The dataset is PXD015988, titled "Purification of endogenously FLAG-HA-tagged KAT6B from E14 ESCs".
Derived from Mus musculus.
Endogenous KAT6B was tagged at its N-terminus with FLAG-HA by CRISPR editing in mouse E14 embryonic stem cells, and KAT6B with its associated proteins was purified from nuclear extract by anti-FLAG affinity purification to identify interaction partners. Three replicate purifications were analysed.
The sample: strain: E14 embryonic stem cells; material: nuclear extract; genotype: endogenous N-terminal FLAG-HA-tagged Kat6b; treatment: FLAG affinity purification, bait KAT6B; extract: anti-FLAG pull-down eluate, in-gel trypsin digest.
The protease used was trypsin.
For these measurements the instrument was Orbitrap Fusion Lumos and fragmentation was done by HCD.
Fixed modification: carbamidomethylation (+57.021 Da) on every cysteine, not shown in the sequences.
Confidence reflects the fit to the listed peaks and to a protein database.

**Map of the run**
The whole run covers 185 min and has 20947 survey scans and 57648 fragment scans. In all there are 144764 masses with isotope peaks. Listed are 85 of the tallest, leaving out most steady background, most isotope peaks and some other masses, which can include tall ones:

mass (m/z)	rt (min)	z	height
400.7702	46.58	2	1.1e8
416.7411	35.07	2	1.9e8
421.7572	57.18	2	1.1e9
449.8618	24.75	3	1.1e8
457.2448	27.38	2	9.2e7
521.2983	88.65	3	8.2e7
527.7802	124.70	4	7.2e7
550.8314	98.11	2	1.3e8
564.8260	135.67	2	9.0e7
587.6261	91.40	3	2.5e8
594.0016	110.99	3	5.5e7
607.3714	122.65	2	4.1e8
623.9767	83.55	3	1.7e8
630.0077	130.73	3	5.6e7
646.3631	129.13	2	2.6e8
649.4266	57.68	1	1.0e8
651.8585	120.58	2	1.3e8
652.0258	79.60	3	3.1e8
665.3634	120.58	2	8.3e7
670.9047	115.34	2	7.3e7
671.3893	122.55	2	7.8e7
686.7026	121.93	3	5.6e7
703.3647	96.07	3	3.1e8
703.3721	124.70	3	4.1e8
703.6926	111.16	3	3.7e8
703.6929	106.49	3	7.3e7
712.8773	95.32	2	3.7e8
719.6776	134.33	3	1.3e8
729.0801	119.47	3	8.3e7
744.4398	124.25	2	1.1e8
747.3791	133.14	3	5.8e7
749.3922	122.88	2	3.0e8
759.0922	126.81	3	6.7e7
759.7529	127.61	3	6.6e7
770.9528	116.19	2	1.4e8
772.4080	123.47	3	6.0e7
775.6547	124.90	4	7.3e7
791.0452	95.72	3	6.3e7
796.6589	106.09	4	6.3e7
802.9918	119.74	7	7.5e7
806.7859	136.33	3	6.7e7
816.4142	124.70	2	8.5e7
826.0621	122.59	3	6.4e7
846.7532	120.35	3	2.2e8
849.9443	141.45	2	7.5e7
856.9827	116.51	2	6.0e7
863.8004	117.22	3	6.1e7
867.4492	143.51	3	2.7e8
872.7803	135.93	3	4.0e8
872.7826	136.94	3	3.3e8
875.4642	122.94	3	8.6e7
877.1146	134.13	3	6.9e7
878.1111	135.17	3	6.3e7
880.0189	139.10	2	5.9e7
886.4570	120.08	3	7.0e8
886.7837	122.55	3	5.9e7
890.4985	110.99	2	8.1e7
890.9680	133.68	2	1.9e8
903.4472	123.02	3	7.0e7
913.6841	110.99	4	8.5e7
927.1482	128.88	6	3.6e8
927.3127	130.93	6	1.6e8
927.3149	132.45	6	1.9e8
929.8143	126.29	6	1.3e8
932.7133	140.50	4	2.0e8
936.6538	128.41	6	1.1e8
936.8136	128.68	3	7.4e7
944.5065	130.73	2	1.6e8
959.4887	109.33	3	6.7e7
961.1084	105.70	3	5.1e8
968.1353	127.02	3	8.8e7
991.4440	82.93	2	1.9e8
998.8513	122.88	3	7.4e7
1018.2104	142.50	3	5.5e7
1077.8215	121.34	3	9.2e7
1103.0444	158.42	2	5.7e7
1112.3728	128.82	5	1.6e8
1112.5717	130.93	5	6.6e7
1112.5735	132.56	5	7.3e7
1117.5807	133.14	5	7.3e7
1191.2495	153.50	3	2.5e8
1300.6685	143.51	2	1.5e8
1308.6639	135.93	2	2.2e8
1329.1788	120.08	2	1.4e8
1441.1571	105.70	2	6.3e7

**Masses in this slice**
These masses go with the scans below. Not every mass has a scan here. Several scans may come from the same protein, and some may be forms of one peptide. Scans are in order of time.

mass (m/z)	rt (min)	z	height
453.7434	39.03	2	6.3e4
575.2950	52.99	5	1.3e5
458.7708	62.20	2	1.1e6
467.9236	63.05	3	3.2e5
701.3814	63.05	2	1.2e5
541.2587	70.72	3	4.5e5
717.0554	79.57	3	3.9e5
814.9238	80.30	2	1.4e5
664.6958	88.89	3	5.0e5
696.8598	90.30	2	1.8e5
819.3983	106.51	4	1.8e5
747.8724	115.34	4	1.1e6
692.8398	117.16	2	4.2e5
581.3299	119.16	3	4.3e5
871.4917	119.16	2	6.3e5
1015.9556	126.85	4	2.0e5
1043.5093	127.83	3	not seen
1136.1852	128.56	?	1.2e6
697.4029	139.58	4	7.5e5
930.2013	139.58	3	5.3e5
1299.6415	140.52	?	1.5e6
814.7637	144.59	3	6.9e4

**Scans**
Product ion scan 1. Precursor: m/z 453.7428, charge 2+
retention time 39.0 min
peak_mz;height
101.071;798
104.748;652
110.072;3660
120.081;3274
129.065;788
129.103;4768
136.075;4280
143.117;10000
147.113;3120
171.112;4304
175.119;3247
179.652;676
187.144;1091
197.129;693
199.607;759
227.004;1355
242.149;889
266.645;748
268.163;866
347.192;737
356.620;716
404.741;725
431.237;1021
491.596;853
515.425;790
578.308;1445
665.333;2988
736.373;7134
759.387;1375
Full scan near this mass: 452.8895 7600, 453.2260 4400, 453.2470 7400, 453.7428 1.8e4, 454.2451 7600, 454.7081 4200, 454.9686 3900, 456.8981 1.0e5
Putative peptide: AVASFQQR - 99%
From: ATP-dependent RNA helicase DDX54 (Ddx54, Q8K4L0)
Marked peaks:
| m/z | ion |
|---|---|
| 101.071 | imm Q |
| 120.081 | imm F |
| 143.117 | a2 |
| 171.112 | b2 |
| 175.119 | y1 |
| 242.149 | b3 |
| 431.237 | y3 |
| 578.308 | y4 |
| 665.333 | y5 |
| 736.373 | y6 |

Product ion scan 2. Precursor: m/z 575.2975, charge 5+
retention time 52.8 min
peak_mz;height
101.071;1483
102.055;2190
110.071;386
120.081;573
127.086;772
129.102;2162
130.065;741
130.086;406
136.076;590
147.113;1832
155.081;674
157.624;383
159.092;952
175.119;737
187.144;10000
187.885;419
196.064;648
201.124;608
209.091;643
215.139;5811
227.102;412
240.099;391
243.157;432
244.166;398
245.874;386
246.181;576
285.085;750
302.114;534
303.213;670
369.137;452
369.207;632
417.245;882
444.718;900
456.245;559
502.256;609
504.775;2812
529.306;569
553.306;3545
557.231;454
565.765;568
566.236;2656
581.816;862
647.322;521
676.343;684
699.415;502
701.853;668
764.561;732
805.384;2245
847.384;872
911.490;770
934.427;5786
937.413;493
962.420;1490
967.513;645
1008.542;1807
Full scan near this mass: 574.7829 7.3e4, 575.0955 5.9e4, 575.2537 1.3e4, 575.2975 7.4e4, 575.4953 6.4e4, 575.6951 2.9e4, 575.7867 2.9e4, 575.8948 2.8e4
Putative peptide: KHLTTVEGTPGTTEQEGPPPDGLPEKR isolated at M+1 - 90%
From: AT-rich interactive domain-containing protein 1A (Arid1a, A2BH40)
Marked peaks:
| m/z | ion |
|---|---|
| 101.071 | imm Q |
| 102.055 | imm E |
| 110.071 | imm H |
| 127.086 | b3³⁺ |
| 175.119 | y1 |
| 303.213 | y2 |
| 369.207 | y10³⁺ |
| 456.245 | y8²⁺ |
| 504.775 | y9²⁺ |
| 529.306 | y4 |
| 553.306 | y10²⁺ |
| 581.816 | y11²⁺ |
| 699.415 | y6 |
| 701.853 | y13-NH3²⁺ |
| 911.490 | y8 |
| 967.513 | b9 |
| 1008.542 | y9 |

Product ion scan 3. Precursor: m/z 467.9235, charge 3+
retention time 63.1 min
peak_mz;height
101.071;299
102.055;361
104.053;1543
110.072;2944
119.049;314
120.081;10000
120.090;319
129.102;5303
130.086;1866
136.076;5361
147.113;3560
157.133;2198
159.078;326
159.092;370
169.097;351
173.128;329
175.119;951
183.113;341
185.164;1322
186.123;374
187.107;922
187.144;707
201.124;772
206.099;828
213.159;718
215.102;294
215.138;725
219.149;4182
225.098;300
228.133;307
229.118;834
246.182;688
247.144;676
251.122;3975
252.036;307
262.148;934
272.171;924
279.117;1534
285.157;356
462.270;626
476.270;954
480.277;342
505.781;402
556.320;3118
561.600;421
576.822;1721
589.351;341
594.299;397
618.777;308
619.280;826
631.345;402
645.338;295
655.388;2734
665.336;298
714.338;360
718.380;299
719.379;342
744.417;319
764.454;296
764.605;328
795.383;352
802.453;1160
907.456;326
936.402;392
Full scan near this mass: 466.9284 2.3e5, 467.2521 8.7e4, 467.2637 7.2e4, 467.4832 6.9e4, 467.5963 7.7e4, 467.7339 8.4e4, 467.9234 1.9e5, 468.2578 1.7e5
Putative peptide: LDVDSKLNEQLK - 90%
From: ATP-dependent RNA helicase DDX54 (Ddx54, Q8K4L0)
Marked peaks:
| m/z | ion |
|---|---|
| 101.071 | imm Q |
| 102.055 | imm E |
| 129.102 | y1-H2O |
| 130.086 | y1-NH3 |
| 147.113 | y1 |
| 201.124 | a2 |
| 229.118 | b2 |
| 480.277 | y8²⁺ |
| 631.345 | y5 |
| 744.417 | y6 |

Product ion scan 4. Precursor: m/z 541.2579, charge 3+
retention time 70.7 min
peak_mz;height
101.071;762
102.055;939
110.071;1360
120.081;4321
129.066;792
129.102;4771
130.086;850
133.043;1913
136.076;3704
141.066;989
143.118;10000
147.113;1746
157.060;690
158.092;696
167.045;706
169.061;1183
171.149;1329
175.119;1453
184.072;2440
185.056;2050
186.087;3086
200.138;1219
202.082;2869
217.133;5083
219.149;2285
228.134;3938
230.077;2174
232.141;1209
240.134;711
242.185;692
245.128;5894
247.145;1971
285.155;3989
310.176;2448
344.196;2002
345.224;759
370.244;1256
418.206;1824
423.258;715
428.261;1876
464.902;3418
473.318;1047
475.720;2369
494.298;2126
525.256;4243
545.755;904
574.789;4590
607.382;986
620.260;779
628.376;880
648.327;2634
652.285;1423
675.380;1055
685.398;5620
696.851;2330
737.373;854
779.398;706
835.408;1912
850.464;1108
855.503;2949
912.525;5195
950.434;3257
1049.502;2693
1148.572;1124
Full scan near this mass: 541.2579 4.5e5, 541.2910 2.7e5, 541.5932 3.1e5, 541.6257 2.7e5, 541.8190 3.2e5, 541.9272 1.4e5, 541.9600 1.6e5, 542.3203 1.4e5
Putative peptide: NDPFVVDCSDKLGR - 99%
From: AT-rich interactive domain-containing protein 1A (Arid1a, A2BH40)
Marked peaks:
| m/z | ion |
|---|---|
| 120.081 | imm F |
| 133.043 | imm C(cam) |
| 158.092 | y1-NH3 |
| 175.119 | y1 |
| 202.082 | a2 |
| 230.077 | b2 |
| 232.141 | y2 |
| 344.196 | int. PFV |
| 345.224 | y3 |
| 418.206 | y7²⁺ |
| 464.902 | y12³⁺ |
| 473.318 | y4 |
| 475.720 | y8²⁺ |
| 525.256 | y9²⁺ |
| 574.789 | y10²⁺ |
| 648.327 | y11²⁺ |
| 675.380 | y6 |
| 696.851 | y12²⁺ |
| 835.408 | y7 |
| 950.434 | y8 |
| 1049.502 | y9 |
| 1148.572 | y10 |
Probable co-eluting peptide: LKQELCDQIAIYK [z=3] - y1 147.113, b2 242.185, y2 310.176, b3 370.244, y3 423.258, y4 494.298, y5 607.382, y7 850.464

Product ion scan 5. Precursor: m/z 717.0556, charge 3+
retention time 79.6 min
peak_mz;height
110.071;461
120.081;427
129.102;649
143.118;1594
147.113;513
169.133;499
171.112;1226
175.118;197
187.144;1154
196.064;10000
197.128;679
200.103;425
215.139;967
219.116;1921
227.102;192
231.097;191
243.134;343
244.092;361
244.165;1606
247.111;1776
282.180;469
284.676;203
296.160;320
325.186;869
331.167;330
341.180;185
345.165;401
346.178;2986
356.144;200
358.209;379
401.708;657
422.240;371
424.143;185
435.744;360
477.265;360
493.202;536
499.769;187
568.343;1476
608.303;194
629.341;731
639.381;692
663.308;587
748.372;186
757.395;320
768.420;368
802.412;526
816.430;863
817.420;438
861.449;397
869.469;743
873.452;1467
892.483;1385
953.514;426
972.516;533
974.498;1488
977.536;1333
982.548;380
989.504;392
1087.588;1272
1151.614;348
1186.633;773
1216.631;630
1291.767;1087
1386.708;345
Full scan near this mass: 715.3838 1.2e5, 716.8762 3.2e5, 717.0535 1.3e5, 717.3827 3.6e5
Putative peptide: AGPPVPASHIAPTPVQPPM(ox)IR - 90%
From: AT-rich interactive domain-containing protein 1A (Arid1a, A2BH40)
Marked peaks:
| m/z | ion |
|---|---|
| 110.071 | imm H |
| 175.118 | y1 |
| 422.240 | b5 |
| 477.265 | y8²⁺ |
| 499.769 | b11²⁺ |
| 629.341 | y5 |
| 757.395 | y6 |
| 953.514 | y8 |
| 1151.614 | y10 |

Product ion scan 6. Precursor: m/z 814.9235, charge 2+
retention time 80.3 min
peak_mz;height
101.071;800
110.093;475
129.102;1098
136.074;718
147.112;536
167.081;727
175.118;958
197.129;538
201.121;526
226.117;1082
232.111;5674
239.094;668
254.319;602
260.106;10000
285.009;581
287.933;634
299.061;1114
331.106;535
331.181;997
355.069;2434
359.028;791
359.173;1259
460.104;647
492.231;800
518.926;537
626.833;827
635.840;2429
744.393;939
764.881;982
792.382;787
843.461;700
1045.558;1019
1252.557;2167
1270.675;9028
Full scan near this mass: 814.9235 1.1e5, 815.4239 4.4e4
Putative peptide: CVVPQTTVILNNDR - 90%
From: Protein BANP (Banp, Q8VBU8)
Marked peaks:
| m/z | ion |
|---|---|
| 101.071 | imm Q |
| 175.118 | y1 |
| 197.129 | int. VP |
| 201.121 | int. TV |
| 226.117 | int. PQ |
| 232.111 | a2 |
| 260.106 | b2 |
| 331.181 | a3 |
| 359.173 | b3 |
| 626.833 | y11-H2O²⁺ |
| 635.840 | y11²⁺ |
| 744.393 | y6 |
| 843.461 | y7 |
| 1045.558 | y9 |
| 1270.675 | y11 |

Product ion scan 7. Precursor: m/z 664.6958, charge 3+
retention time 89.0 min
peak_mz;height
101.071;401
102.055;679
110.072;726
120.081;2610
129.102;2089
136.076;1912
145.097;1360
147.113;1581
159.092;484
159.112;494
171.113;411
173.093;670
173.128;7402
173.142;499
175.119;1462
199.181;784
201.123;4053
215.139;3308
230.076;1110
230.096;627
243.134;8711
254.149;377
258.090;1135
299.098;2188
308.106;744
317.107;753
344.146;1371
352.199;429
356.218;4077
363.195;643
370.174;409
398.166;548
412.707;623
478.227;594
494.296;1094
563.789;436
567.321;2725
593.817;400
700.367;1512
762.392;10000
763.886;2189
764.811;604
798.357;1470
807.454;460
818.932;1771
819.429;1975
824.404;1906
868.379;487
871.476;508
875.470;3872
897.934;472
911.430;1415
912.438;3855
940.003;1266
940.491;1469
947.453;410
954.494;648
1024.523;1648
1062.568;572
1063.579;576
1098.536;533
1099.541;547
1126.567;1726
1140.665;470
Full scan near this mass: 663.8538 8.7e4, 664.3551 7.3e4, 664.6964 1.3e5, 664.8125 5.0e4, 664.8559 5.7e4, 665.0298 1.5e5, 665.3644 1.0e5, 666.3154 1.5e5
Putative peptide: IELLPSRPYVPCPTPPR - 90%
From: AT-rich interactive domain-containing protein 1A (Arid1a, A2BH40)
Marked peaks:
| m/z | ion |
|---|---|
| 102.055 | imm E |
| 136.076 | imm Y |
| 175.119 | y1 |
| 215.139 | a2 |
| 230.096 | int. PC-CO |
| 243.134 | b2 |
| 258.090 | int. PC |
| 352.199 | y3-NH3 |
| 356.218 | b3 |
| 412.707 | y7²⁺ |
| 567.321 | y5 |
| 762.392 | y13²⁺ |
| 818.932 | y14²⁺ |
| 819.429 | y14²⁺ M+1 |
| 824.404 | y7 |
| 875.470 | y15²⁺ |
| 940.003 | y16²⁺ |
Probable co-eluting peptide: DNSVSSFLDSTR [z=2] - b2 230.076, b3 317.107, y3 363.195, y4 478.227, y8 912.438, y10 1098.536

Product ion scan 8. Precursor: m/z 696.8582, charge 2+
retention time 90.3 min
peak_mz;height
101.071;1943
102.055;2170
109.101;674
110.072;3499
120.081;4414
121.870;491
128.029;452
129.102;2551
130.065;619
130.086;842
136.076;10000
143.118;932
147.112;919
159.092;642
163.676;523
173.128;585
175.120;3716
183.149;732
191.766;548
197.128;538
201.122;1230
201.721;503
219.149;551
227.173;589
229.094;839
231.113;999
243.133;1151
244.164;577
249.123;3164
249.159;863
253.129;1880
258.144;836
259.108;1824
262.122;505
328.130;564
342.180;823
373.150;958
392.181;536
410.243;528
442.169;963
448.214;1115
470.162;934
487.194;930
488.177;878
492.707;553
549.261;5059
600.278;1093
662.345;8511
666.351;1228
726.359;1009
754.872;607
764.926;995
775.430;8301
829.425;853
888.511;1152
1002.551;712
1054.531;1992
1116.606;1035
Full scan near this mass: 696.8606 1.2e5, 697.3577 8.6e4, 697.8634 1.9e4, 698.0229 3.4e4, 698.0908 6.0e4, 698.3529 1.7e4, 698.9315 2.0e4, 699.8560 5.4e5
Putative peptide: EFNNLLITGTDR - 99%
From: Liprin-alpha 1 (Ppfia1, B8QI33)
Marked peaks:
| m/z | ion |
|---|---|
| 102.055 | a1 |
| 120.081 | imm F |
| 175.120 | y1 |
| 227.173 | int. LL |
| 229.094 | int. NN |
| 249.123 | a2 |
| 259.108 | b2-H2O |
| 373.150 | b3-H2O |
| 448.214 | y4 |
| 487.194 | b4-H2O |
| 488.177 | b4-NH3 |
| 549.261 | y5 |
| 600.278 | b5-H2O |
| 662.345 | y6 |
| 775.430 | y7 |
| 888.511 | y8 |
| 1002.551 | y9 |
| 1116.606 | y10 |

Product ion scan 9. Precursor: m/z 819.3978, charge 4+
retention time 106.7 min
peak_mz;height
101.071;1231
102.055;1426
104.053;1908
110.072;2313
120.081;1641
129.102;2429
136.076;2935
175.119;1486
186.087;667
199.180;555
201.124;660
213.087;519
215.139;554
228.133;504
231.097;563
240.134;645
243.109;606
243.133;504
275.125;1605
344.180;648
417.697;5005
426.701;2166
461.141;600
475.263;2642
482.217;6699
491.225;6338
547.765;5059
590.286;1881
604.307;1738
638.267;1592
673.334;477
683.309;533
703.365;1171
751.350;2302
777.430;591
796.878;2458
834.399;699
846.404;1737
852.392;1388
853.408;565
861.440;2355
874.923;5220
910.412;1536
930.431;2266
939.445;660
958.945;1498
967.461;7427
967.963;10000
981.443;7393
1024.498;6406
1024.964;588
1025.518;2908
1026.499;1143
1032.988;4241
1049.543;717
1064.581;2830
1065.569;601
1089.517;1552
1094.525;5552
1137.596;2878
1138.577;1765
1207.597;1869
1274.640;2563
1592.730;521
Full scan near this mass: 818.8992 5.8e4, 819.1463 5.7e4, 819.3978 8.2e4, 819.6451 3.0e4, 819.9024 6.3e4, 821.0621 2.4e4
Putative peptide: HHAEYLTELLMGQGVSCAHIYSALDQTAR isolated at M+3 - 99%
From: ATP-dependent RNA helicase DDX54 (Ddx54, Q8K4L0)
Marked peaks:
| m/z | ion |
|---|---|
| 101.071 | imm Q |
| 102.055 | imm E |
| 104.053 | imm M |
| 110.072 | imm H |
| 136.076 | imm Y |
| 175.119 | y1 |
| 186.087 | int. GQ |
| 213.087 | int. TE-H2O |
| 215.139 | int. LT |
| 231.097 | int. TE |
| 243.109 | int. GQG |
| 243.133 | int. EL |
| 275.125 | b2 |
| 344.180 | int. LTE |
| 417.697 | b7-H2O²⁺ |
| 426.701 | b7²⁺ |
| 475.263 | y4 |
| 482.217 | b8-H2O²⁺ |
| 491.225 | b8²⁺ |
| 547.765 | b9²⁺ |
| 590.286 | y5 |
| 604.307 | b10²⁺ |
| 638.267 | b5 |
| 673.334 | y12²⁺ |
| 703.365 | y6 |
| 751.350 | b6 |
| 796.878 | y14²⁺ |
| 834.399 | b7-H2O |
| 846.404 | y15²⁺ |
| 852.392 | b7 |
| 861.440 | y8 |
| 874.923 | y16²⁺ |
| 930.431 | y17-NH3²⁺ |
| 958.945 | y18-NH3²⁺ |
| 967.461 | y18²⁺ |
| 967.963 | y18²⁺ M+1 |
| 981.443 | b8 |
| 1024.498 | y9 |
| 1032.988 | y19²⁺ |
| 1089.517 | y20²⁺ |
| 1094.525 | b9 |
| 1137.596 | y10 |
| 1207.597 | b10 |
| 1274.640 | y11 |
| 1592.730 | y14 |

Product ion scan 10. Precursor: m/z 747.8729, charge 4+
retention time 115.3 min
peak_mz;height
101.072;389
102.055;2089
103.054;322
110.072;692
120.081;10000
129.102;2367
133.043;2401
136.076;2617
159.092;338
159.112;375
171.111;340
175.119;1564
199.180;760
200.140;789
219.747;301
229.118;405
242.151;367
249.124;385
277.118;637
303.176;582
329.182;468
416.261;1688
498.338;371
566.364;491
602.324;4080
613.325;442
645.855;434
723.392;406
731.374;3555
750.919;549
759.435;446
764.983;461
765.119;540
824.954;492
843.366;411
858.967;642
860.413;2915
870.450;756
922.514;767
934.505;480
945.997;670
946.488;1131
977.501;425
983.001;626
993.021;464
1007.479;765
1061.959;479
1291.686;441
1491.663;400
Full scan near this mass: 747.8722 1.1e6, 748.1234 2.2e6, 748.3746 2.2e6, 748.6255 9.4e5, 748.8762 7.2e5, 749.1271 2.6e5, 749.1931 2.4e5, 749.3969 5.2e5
Putative peptide: AKELDLAELGLHPLFSSCFEEGELQR - 90%
From: ATP-dependent RNA helicase DDX54 (Ddx54, Q8K4L0)
Marked peaks:
| m/z | ion |
|---|---|
| 101.072 | imm Q |
| 102.055 | imm E |
| 110.072 | imm H |
| 120.081 | imm F |
| 133.043 | imm C(cam) |
| 171.111 | int. LG |
| 175.119 | y1 |
| 200.140 | b2 |
| 229.118 | int. LD |
| 242.151 | int. LQ |
| 249.124 | int. FE-CO |
| 277.118 | int. FE |
| 303.176 | y2 |
| 329.182 | b3 |
| 416.261 | y3 |
| 602.324 | y5 |
| 645.855 | b12²⁺ |
| 731.374 | y6 |
| 750.919 | b14²⁺ |
| 858.967 | b16-H2O²⁺ |
| 860.413 | y7 |
| 870.450 | b8 |
| 983.001 | b18-NH3²⁺ |
| 1007.479 | y8 |

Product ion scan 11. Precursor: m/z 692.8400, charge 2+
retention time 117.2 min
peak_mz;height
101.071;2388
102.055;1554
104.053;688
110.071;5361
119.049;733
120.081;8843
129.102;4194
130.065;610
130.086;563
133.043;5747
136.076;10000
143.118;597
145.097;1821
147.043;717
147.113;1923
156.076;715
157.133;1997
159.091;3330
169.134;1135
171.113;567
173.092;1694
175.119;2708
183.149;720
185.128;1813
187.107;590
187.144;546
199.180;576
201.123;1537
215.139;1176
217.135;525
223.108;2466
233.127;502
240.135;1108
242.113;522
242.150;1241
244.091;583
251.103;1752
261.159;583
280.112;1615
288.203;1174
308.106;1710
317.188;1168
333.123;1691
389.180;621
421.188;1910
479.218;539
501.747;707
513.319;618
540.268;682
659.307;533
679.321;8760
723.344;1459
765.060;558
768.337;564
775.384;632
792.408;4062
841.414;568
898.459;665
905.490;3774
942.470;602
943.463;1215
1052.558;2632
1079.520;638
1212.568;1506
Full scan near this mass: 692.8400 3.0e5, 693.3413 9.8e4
Putative peptide: TACFLLPMFER - 99%
From: ATP-dependent RNA helicase DDX54 (Ddx54, Q8K4L0)
Marked peaks:
| m/z | ion |
|---|---|
| 102.055 | imm E |
| 104.053 | imm M |
| 120.081 | imm F |
| 133.043 | imm C(cam) |
| 145.097 | a2 |
| 173.092 | b2 |
| 175.119 | y1 |
| 333.123 | b3 |
| 421.188 | int. CFL |
| 679.321 | y5 |
| 775.384 | y6-NH3 |
| 792.408 | y6 |
| 905.490 | y7 |
| 1052.558 | y8 |

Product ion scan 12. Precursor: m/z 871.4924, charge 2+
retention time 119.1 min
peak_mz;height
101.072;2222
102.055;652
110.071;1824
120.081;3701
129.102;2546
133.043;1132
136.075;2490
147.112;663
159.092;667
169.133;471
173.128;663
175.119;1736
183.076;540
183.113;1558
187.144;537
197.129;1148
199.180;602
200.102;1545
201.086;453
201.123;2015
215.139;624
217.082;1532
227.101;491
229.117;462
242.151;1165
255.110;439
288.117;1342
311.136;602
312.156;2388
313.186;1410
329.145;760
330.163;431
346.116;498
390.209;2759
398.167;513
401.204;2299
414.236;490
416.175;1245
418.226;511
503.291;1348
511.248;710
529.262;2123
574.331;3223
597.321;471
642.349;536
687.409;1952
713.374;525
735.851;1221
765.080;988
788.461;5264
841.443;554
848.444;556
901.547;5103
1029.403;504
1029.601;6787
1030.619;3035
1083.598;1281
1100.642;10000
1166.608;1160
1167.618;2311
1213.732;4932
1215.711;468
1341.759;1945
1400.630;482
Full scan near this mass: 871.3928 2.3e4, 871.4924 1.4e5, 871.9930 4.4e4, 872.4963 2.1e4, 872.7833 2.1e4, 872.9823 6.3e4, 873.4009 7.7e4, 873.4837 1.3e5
Putative peptide: LSEAQLAQLTLALGSAR - 99%
From: Sphingomyelin phosphodiesterase 4 (Smpd4, Q6ZPR5)
Marked peaks:
| m/z | ion |
|---|---|
| 101.072 | imm Q |
| 102.055 | imm E |
| 173.128 | a2 |
| 175.119 | y1 |
| 183.076 | int. EA-H2O |
| 183.113 | b2-H2O |
| 187.144 | int. LT-CO |
| 197.129 | int. LT-H2O |
| 200.102 | int. AQ |
| 201.086 | int. EA |
| 201.123 | b2 |
| 215.139 | int. LT |
| 217.082 | int. SE |
| 242.151 | int. QL |
| 288.117 | int. SEA |
| 311.136 | int. EAQ-H2O |
| 312.156 | b3-H2O |
| 313.186 | int. AQL |
| 329.145 | int. EAQ |
| 330.163 | b3 |
| 390.209 | y4 |
| 401.204 | b4 |
| 414.236 | int. AQLT |
| 416.175 | int. SEAQ |
| 503.291 | y5 |
| 511.248 | b5-H2O |
| 529.262 | b5 |
| 574.331 | y6 |
| 642.349 | b6 |
| 687.409 | y7 |
| 713.374 | b7 |
| 788.461 | y8 |
| 841.443 | b8 |
| 901.547 | y9 |
| 1029.601 | y10 |
| 1083.598 | y11-NH3 |
| 1100.642 | y11 |
| 1213.732 | y12 |

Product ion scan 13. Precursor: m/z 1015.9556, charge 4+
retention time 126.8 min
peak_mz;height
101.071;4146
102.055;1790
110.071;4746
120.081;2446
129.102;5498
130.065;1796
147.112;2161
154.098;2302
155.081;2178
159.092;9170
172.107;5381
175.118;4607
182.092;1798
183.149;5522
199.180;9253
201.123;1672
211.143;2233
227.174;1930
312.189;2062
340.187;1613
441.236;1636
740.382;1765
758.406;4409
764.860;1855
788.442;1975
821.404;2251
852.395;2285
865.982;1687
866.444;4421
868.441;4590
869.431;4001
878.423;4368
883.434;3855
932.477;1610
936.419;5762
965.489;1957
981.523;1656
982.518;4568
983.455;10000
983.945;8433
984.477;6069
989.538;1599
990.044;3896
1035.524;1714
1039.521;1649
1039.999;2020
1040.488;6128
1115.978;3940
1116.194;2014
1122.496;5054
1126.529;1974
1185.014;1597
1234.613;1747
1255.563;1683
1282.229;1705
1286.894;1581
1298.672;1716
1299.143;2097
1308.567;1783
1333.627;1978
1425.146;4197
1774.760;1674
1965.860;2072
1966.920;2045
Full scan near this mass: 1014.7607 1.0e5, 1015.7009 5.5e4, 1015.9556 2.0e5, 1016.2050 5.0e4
Putative peptide: QAPLTYEKEEEQDQGVSCDKVEWWWDCLEMLR isolated at M+3 - 80%
From: AT-rich interactive domain-containing protein 1A (Arid1a, A2BH40), if the peptide is right
Marked peaks:
| m/z | ion |
|---|---|
| 101.071 | a1 |
| 102.055 | imm E |
| 159.092 | imm W |
| 172.107 | a2 |
| 175.118 | y1 |
| 182.092 | b2-H2O |
| 312.189 | int. PLT |
| 821.404 | y6 |
| 936.419 | y7 |
| 983.455 | y14²⁺ |
| 1122.496 | y8 |
| 1185.014 | y18²⁺ |
| 1286.894 | y30³⁺ |
| 1308.567 | y9 |
| 1965.860 | y14 |

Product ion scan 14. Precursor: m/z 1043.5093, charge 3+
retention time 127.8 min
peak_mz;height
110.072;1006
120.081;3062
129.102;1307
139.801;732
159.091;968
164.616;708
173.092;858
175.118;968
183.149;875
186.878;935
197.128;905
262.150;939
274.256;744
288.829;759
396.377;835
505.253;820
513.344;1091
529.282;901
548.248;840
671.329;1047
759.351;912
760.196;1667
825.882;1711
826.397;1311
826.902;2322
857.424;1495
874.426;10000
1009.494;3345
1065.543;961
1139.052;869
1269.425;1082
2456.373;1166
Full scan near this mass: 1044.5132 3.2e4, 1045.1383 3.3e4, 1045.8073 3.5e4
Putative peptide: YLSWFLPTEGSVPPPLCSSPGGSSPSPAPR isolated at M+1 - 60%
From: Sphingomyelin phosphodiesterase 4 (Smpd4, Q6ZPR5), if the peptide is right
Marked peaks:
| m/z | ion |
|---|---|
| 120.081 | imm F |
| 159.091 | imm W |
| 175.118 | y1 |
| 197.128 | int. VP |
| 505.253 | y11²⁺ |
| 874.426 | y18²⁺ |
| 1009.494 | y11 |

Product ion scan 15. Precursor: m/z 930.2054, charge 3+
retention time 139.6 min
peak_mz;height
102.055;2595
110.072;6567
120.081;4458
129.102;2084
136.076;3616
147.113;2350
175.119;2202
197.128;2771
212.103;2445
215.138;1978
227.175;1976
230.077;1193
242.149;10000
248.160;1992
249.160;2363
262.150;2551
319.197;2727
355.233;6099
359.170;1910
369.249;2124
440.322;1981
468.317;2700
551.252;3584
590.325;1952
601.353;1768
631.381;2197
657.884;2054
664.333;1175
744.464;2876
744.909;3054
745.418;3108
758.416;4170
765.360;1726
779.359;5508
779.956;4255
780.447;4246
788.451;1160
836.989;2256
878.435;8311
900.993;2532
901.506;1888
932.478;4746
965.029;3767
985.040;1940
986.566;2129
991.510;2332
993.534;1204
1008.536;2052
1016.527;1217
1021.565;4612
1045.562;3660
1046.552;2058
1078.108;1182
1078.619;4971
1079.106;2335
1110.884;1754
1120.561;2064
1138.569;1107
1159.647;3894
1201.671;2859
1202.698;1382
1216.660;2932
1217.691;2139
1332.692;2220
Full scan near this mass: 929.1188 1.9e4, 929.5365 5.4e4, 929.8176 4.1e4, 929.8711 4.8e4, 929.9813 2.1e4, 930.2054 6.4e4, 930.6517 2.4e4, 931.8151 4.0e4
Putative peptide: AAVLLYLLQNVVRPQDQTVVFVATK isolated at M+3 - 99%
From: ATP-dependent RNA helicase DDX54 (Ddx54, Q8K4L0)
Marked peaks:
| m/z | ion |
|---|---|
| 120.081 | imm F |
| 129.102 | y1-H2O |
| 136.076 | imm Y |
| 147.113 | y1 |
| 242.149 | b3 |
| 248.160 | y2 |
| 319.197 | y3 |
| 355.233 | b4 |
| 440.322 | a5 |
| 468.317 | b5 |
| 631.381 | b6 |
| 744.464 | b7 |
| 744.909 | y13²⁺ |
| 745.418 | y13²⁺ M+1 |
| 900.993 | y16²⁺ |
| 965.029 | y17²⁺ |
| 1021.565 | y18²⁺ |
| 1078.108 | y19²⁺ |
| 1078.619 | y19²⁺ M+1 |
| 1159.647 | y20²⁺ |

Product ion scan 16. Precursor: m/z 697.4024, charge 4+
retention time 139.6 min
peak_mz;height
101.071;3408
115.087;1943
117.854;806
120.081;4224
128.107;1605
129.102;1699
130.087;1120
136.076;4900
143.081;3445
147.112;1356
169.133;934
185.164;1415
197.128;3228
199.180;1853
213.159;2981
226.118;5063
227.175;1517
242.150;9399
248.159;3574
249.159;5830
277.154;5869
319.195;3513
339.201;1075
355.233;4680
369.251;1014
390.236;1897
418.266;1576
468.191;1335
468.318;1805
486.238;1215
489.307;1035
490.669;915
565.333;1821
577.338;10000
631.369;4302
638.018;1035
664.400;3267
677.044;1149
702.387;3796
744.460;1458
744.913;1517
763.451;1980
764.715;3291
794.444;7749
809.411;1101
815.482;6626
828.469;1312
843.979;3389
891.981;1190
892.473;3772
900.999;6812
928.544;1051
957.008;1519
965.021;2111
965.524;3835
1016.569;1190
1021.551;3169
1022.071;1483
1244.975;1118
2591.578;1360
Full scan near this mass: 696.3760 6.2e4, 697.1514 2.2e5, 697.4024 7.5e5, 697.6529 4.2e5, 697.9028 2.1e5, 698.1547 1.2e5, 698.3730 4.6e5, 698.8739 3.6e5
Putative peptide: AAVLLYLLQNVVRPQDQTVVFVATK isolated at M+1 - 75%; AAVLLYLLQ(deam)NVVRPQDQTVVFVATK - 20%
From: ATP-dependent RNA helicase DDX54 (Ddx54, Q8K4L0)
Marked peaks (best match):
| m/z | ion |
|---|---|
| 101.071 | imm Q |
| 115.087 | a2 |
| 120.081 | imm F |
| 129.102 | y1-H2O |
| 130.087 | y1-NH3 |
| 136.076 | imm Y |
| 143.081 | b2 |
| 147.112 | y1 |
| 185.164 | int. VL-CO |
| 199.180 | int. LL-CO |
| 213.159 | int. VL |
| 226.118 | int. PQ |
| 227.175 | int. LL |
| 242.150 | b3 |
| 248.159 | y2 |
| 249.159 | int. LY-CO |
| 277.154 | int. LY |
| 319.195 | y3 |
| 355.233 | b4 |
| 390.236 | int. LLY |
| 418.266 | y4 |
| 468.318 | b5 |
| 489.307 | int. VLLY |
| 565.333 | y5 |
| 631.369 | b6 |
| 664.400 | y6 |
| 744.460 | b7 |
| 744.913 | y13²⁺ |
| 794.444 | y14²⁺ |
| 843.979 | y15²⁺ |
| 891.981 | y16-H2O²⁺ |
| 892.473 | y16-NH3²⁺ |
| 900.999 | y16²⁺ |
| 965.021 | y17²⁺ |
| 965.524 | y17²⁺ M+1 |

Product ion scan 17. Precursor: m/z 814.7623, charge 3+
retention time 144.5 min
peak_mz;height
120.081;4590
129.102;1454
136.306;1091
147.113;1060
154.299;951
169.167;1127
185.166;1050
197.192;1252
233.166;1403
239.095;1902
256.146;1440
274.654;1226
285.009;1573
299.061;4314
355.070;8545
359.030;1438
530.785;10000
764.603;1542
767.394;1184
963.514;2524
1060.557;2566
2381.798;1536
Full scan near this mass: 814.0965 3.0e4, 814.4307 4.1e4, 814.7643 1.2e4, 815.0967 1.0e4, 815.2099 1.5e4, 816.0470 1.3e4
Putative peptide: LFTVTTSFLSPWPPVVTDASFK isolated at M+2 - 60%
From: Sphingomyelin phosphodiesterase 4 (Smpd4, Q6ZPR5), if the peptide is right
Marked peaks:
| m/z | ion |
|---|---|
| 120.081 | imm F |
| 129.102 | y1-H2O |
| 147.113 | y1 |
| 233.166 | a2 |
| 530.785 | y10²⁺ |
| 767.394 | y7 |
| 963.514 | y9 |
| 1060.557 | y10 |

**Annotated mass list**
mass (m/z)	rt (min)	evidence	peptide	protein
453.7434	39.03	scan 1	AVASFQQR	Ddx54
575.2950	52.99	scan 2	KHLTTVEGTPGTTEQEGPPPDGLPEKR isolated at M+1	Arid1a
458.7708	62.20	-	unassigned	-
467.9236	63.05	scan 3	LDVDSKLNEQLK	Ddx54
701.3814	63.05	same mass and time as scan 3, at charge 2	LDVDSKLNEQLK	Ddx54
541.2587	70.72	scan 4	NDPFVVDCSDKLGR	Arid1a
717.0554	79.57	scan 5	AGPPVPASHIAPTPVQPPM(ox)IR	Arid1a
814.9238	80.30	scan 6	CVVPQTTVILNNDR	Banp
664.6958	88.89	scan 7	IELLPSRPYVPCPTPPR	Arid1a
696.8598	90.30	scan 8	EFNNLLITGTDR	Ppfia1
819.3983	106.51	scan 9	HHAEYLTELLMGQGVSCAHIYSALDQTAR isolated at M+3	Ddx54
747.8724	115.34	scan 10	AKELDLAELGLHPLFSSCFEEGELQR	Ddx54
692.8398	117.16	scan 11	TACFLLPMFER	Ddx54
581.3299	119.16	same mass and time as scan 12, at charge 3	LSEAQLAQLTLALGSAR	Smpd4
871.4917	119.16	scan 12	LSEAQLAQLTLALGSAR	Smpd4
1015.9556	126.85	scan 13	QAPLTYEKEEEQDQGVSCDKVEWWWDCLEMLR isolated at M+3 (uncertain)	Arid1a, if the peptide is right
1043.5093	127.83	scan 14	YLSWFLPTEGSVPPPLCSSPGGSSPSPAPR isolated at M+1 (uncertain)	Smpd4, if the peptide is right
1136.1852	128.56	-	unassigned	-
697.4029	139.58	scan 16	AAVLLYLLQNVVRPQDQTVVFVATK isolated at M+1 (uncertain)	Ddx54
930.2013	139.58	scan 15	AAVLLYLLQNVVRPQDQTVVFVATK isolated at M+3	Ddx54
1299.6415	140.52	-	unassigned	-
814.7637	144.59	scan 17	LFTVTTSFLSPWPPVVTDASFK isolated at M+2 (uncertain)	Smpd4, if the peptide is right

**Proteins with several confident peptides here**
- Scans 1, 3, 9, 10, 11, 15 and 16: 6 peptides of ATP-dependent RNA helicase DDX54 (Ddx54, Q8K4L0). These scans cover residues 146-156, 300-311, 323-376, 535-560 and 601-608 of its 874 residues.
- Scans 2, 4, 5 and 7: 4 peptides of AT-rich interactive domain-containing protein 1A (Arid1a, A2BH40). These scans cover residues 1617-1637, 1818-1831 and 1861-1904 of its 2283 residues. Scan 13 may belong here too.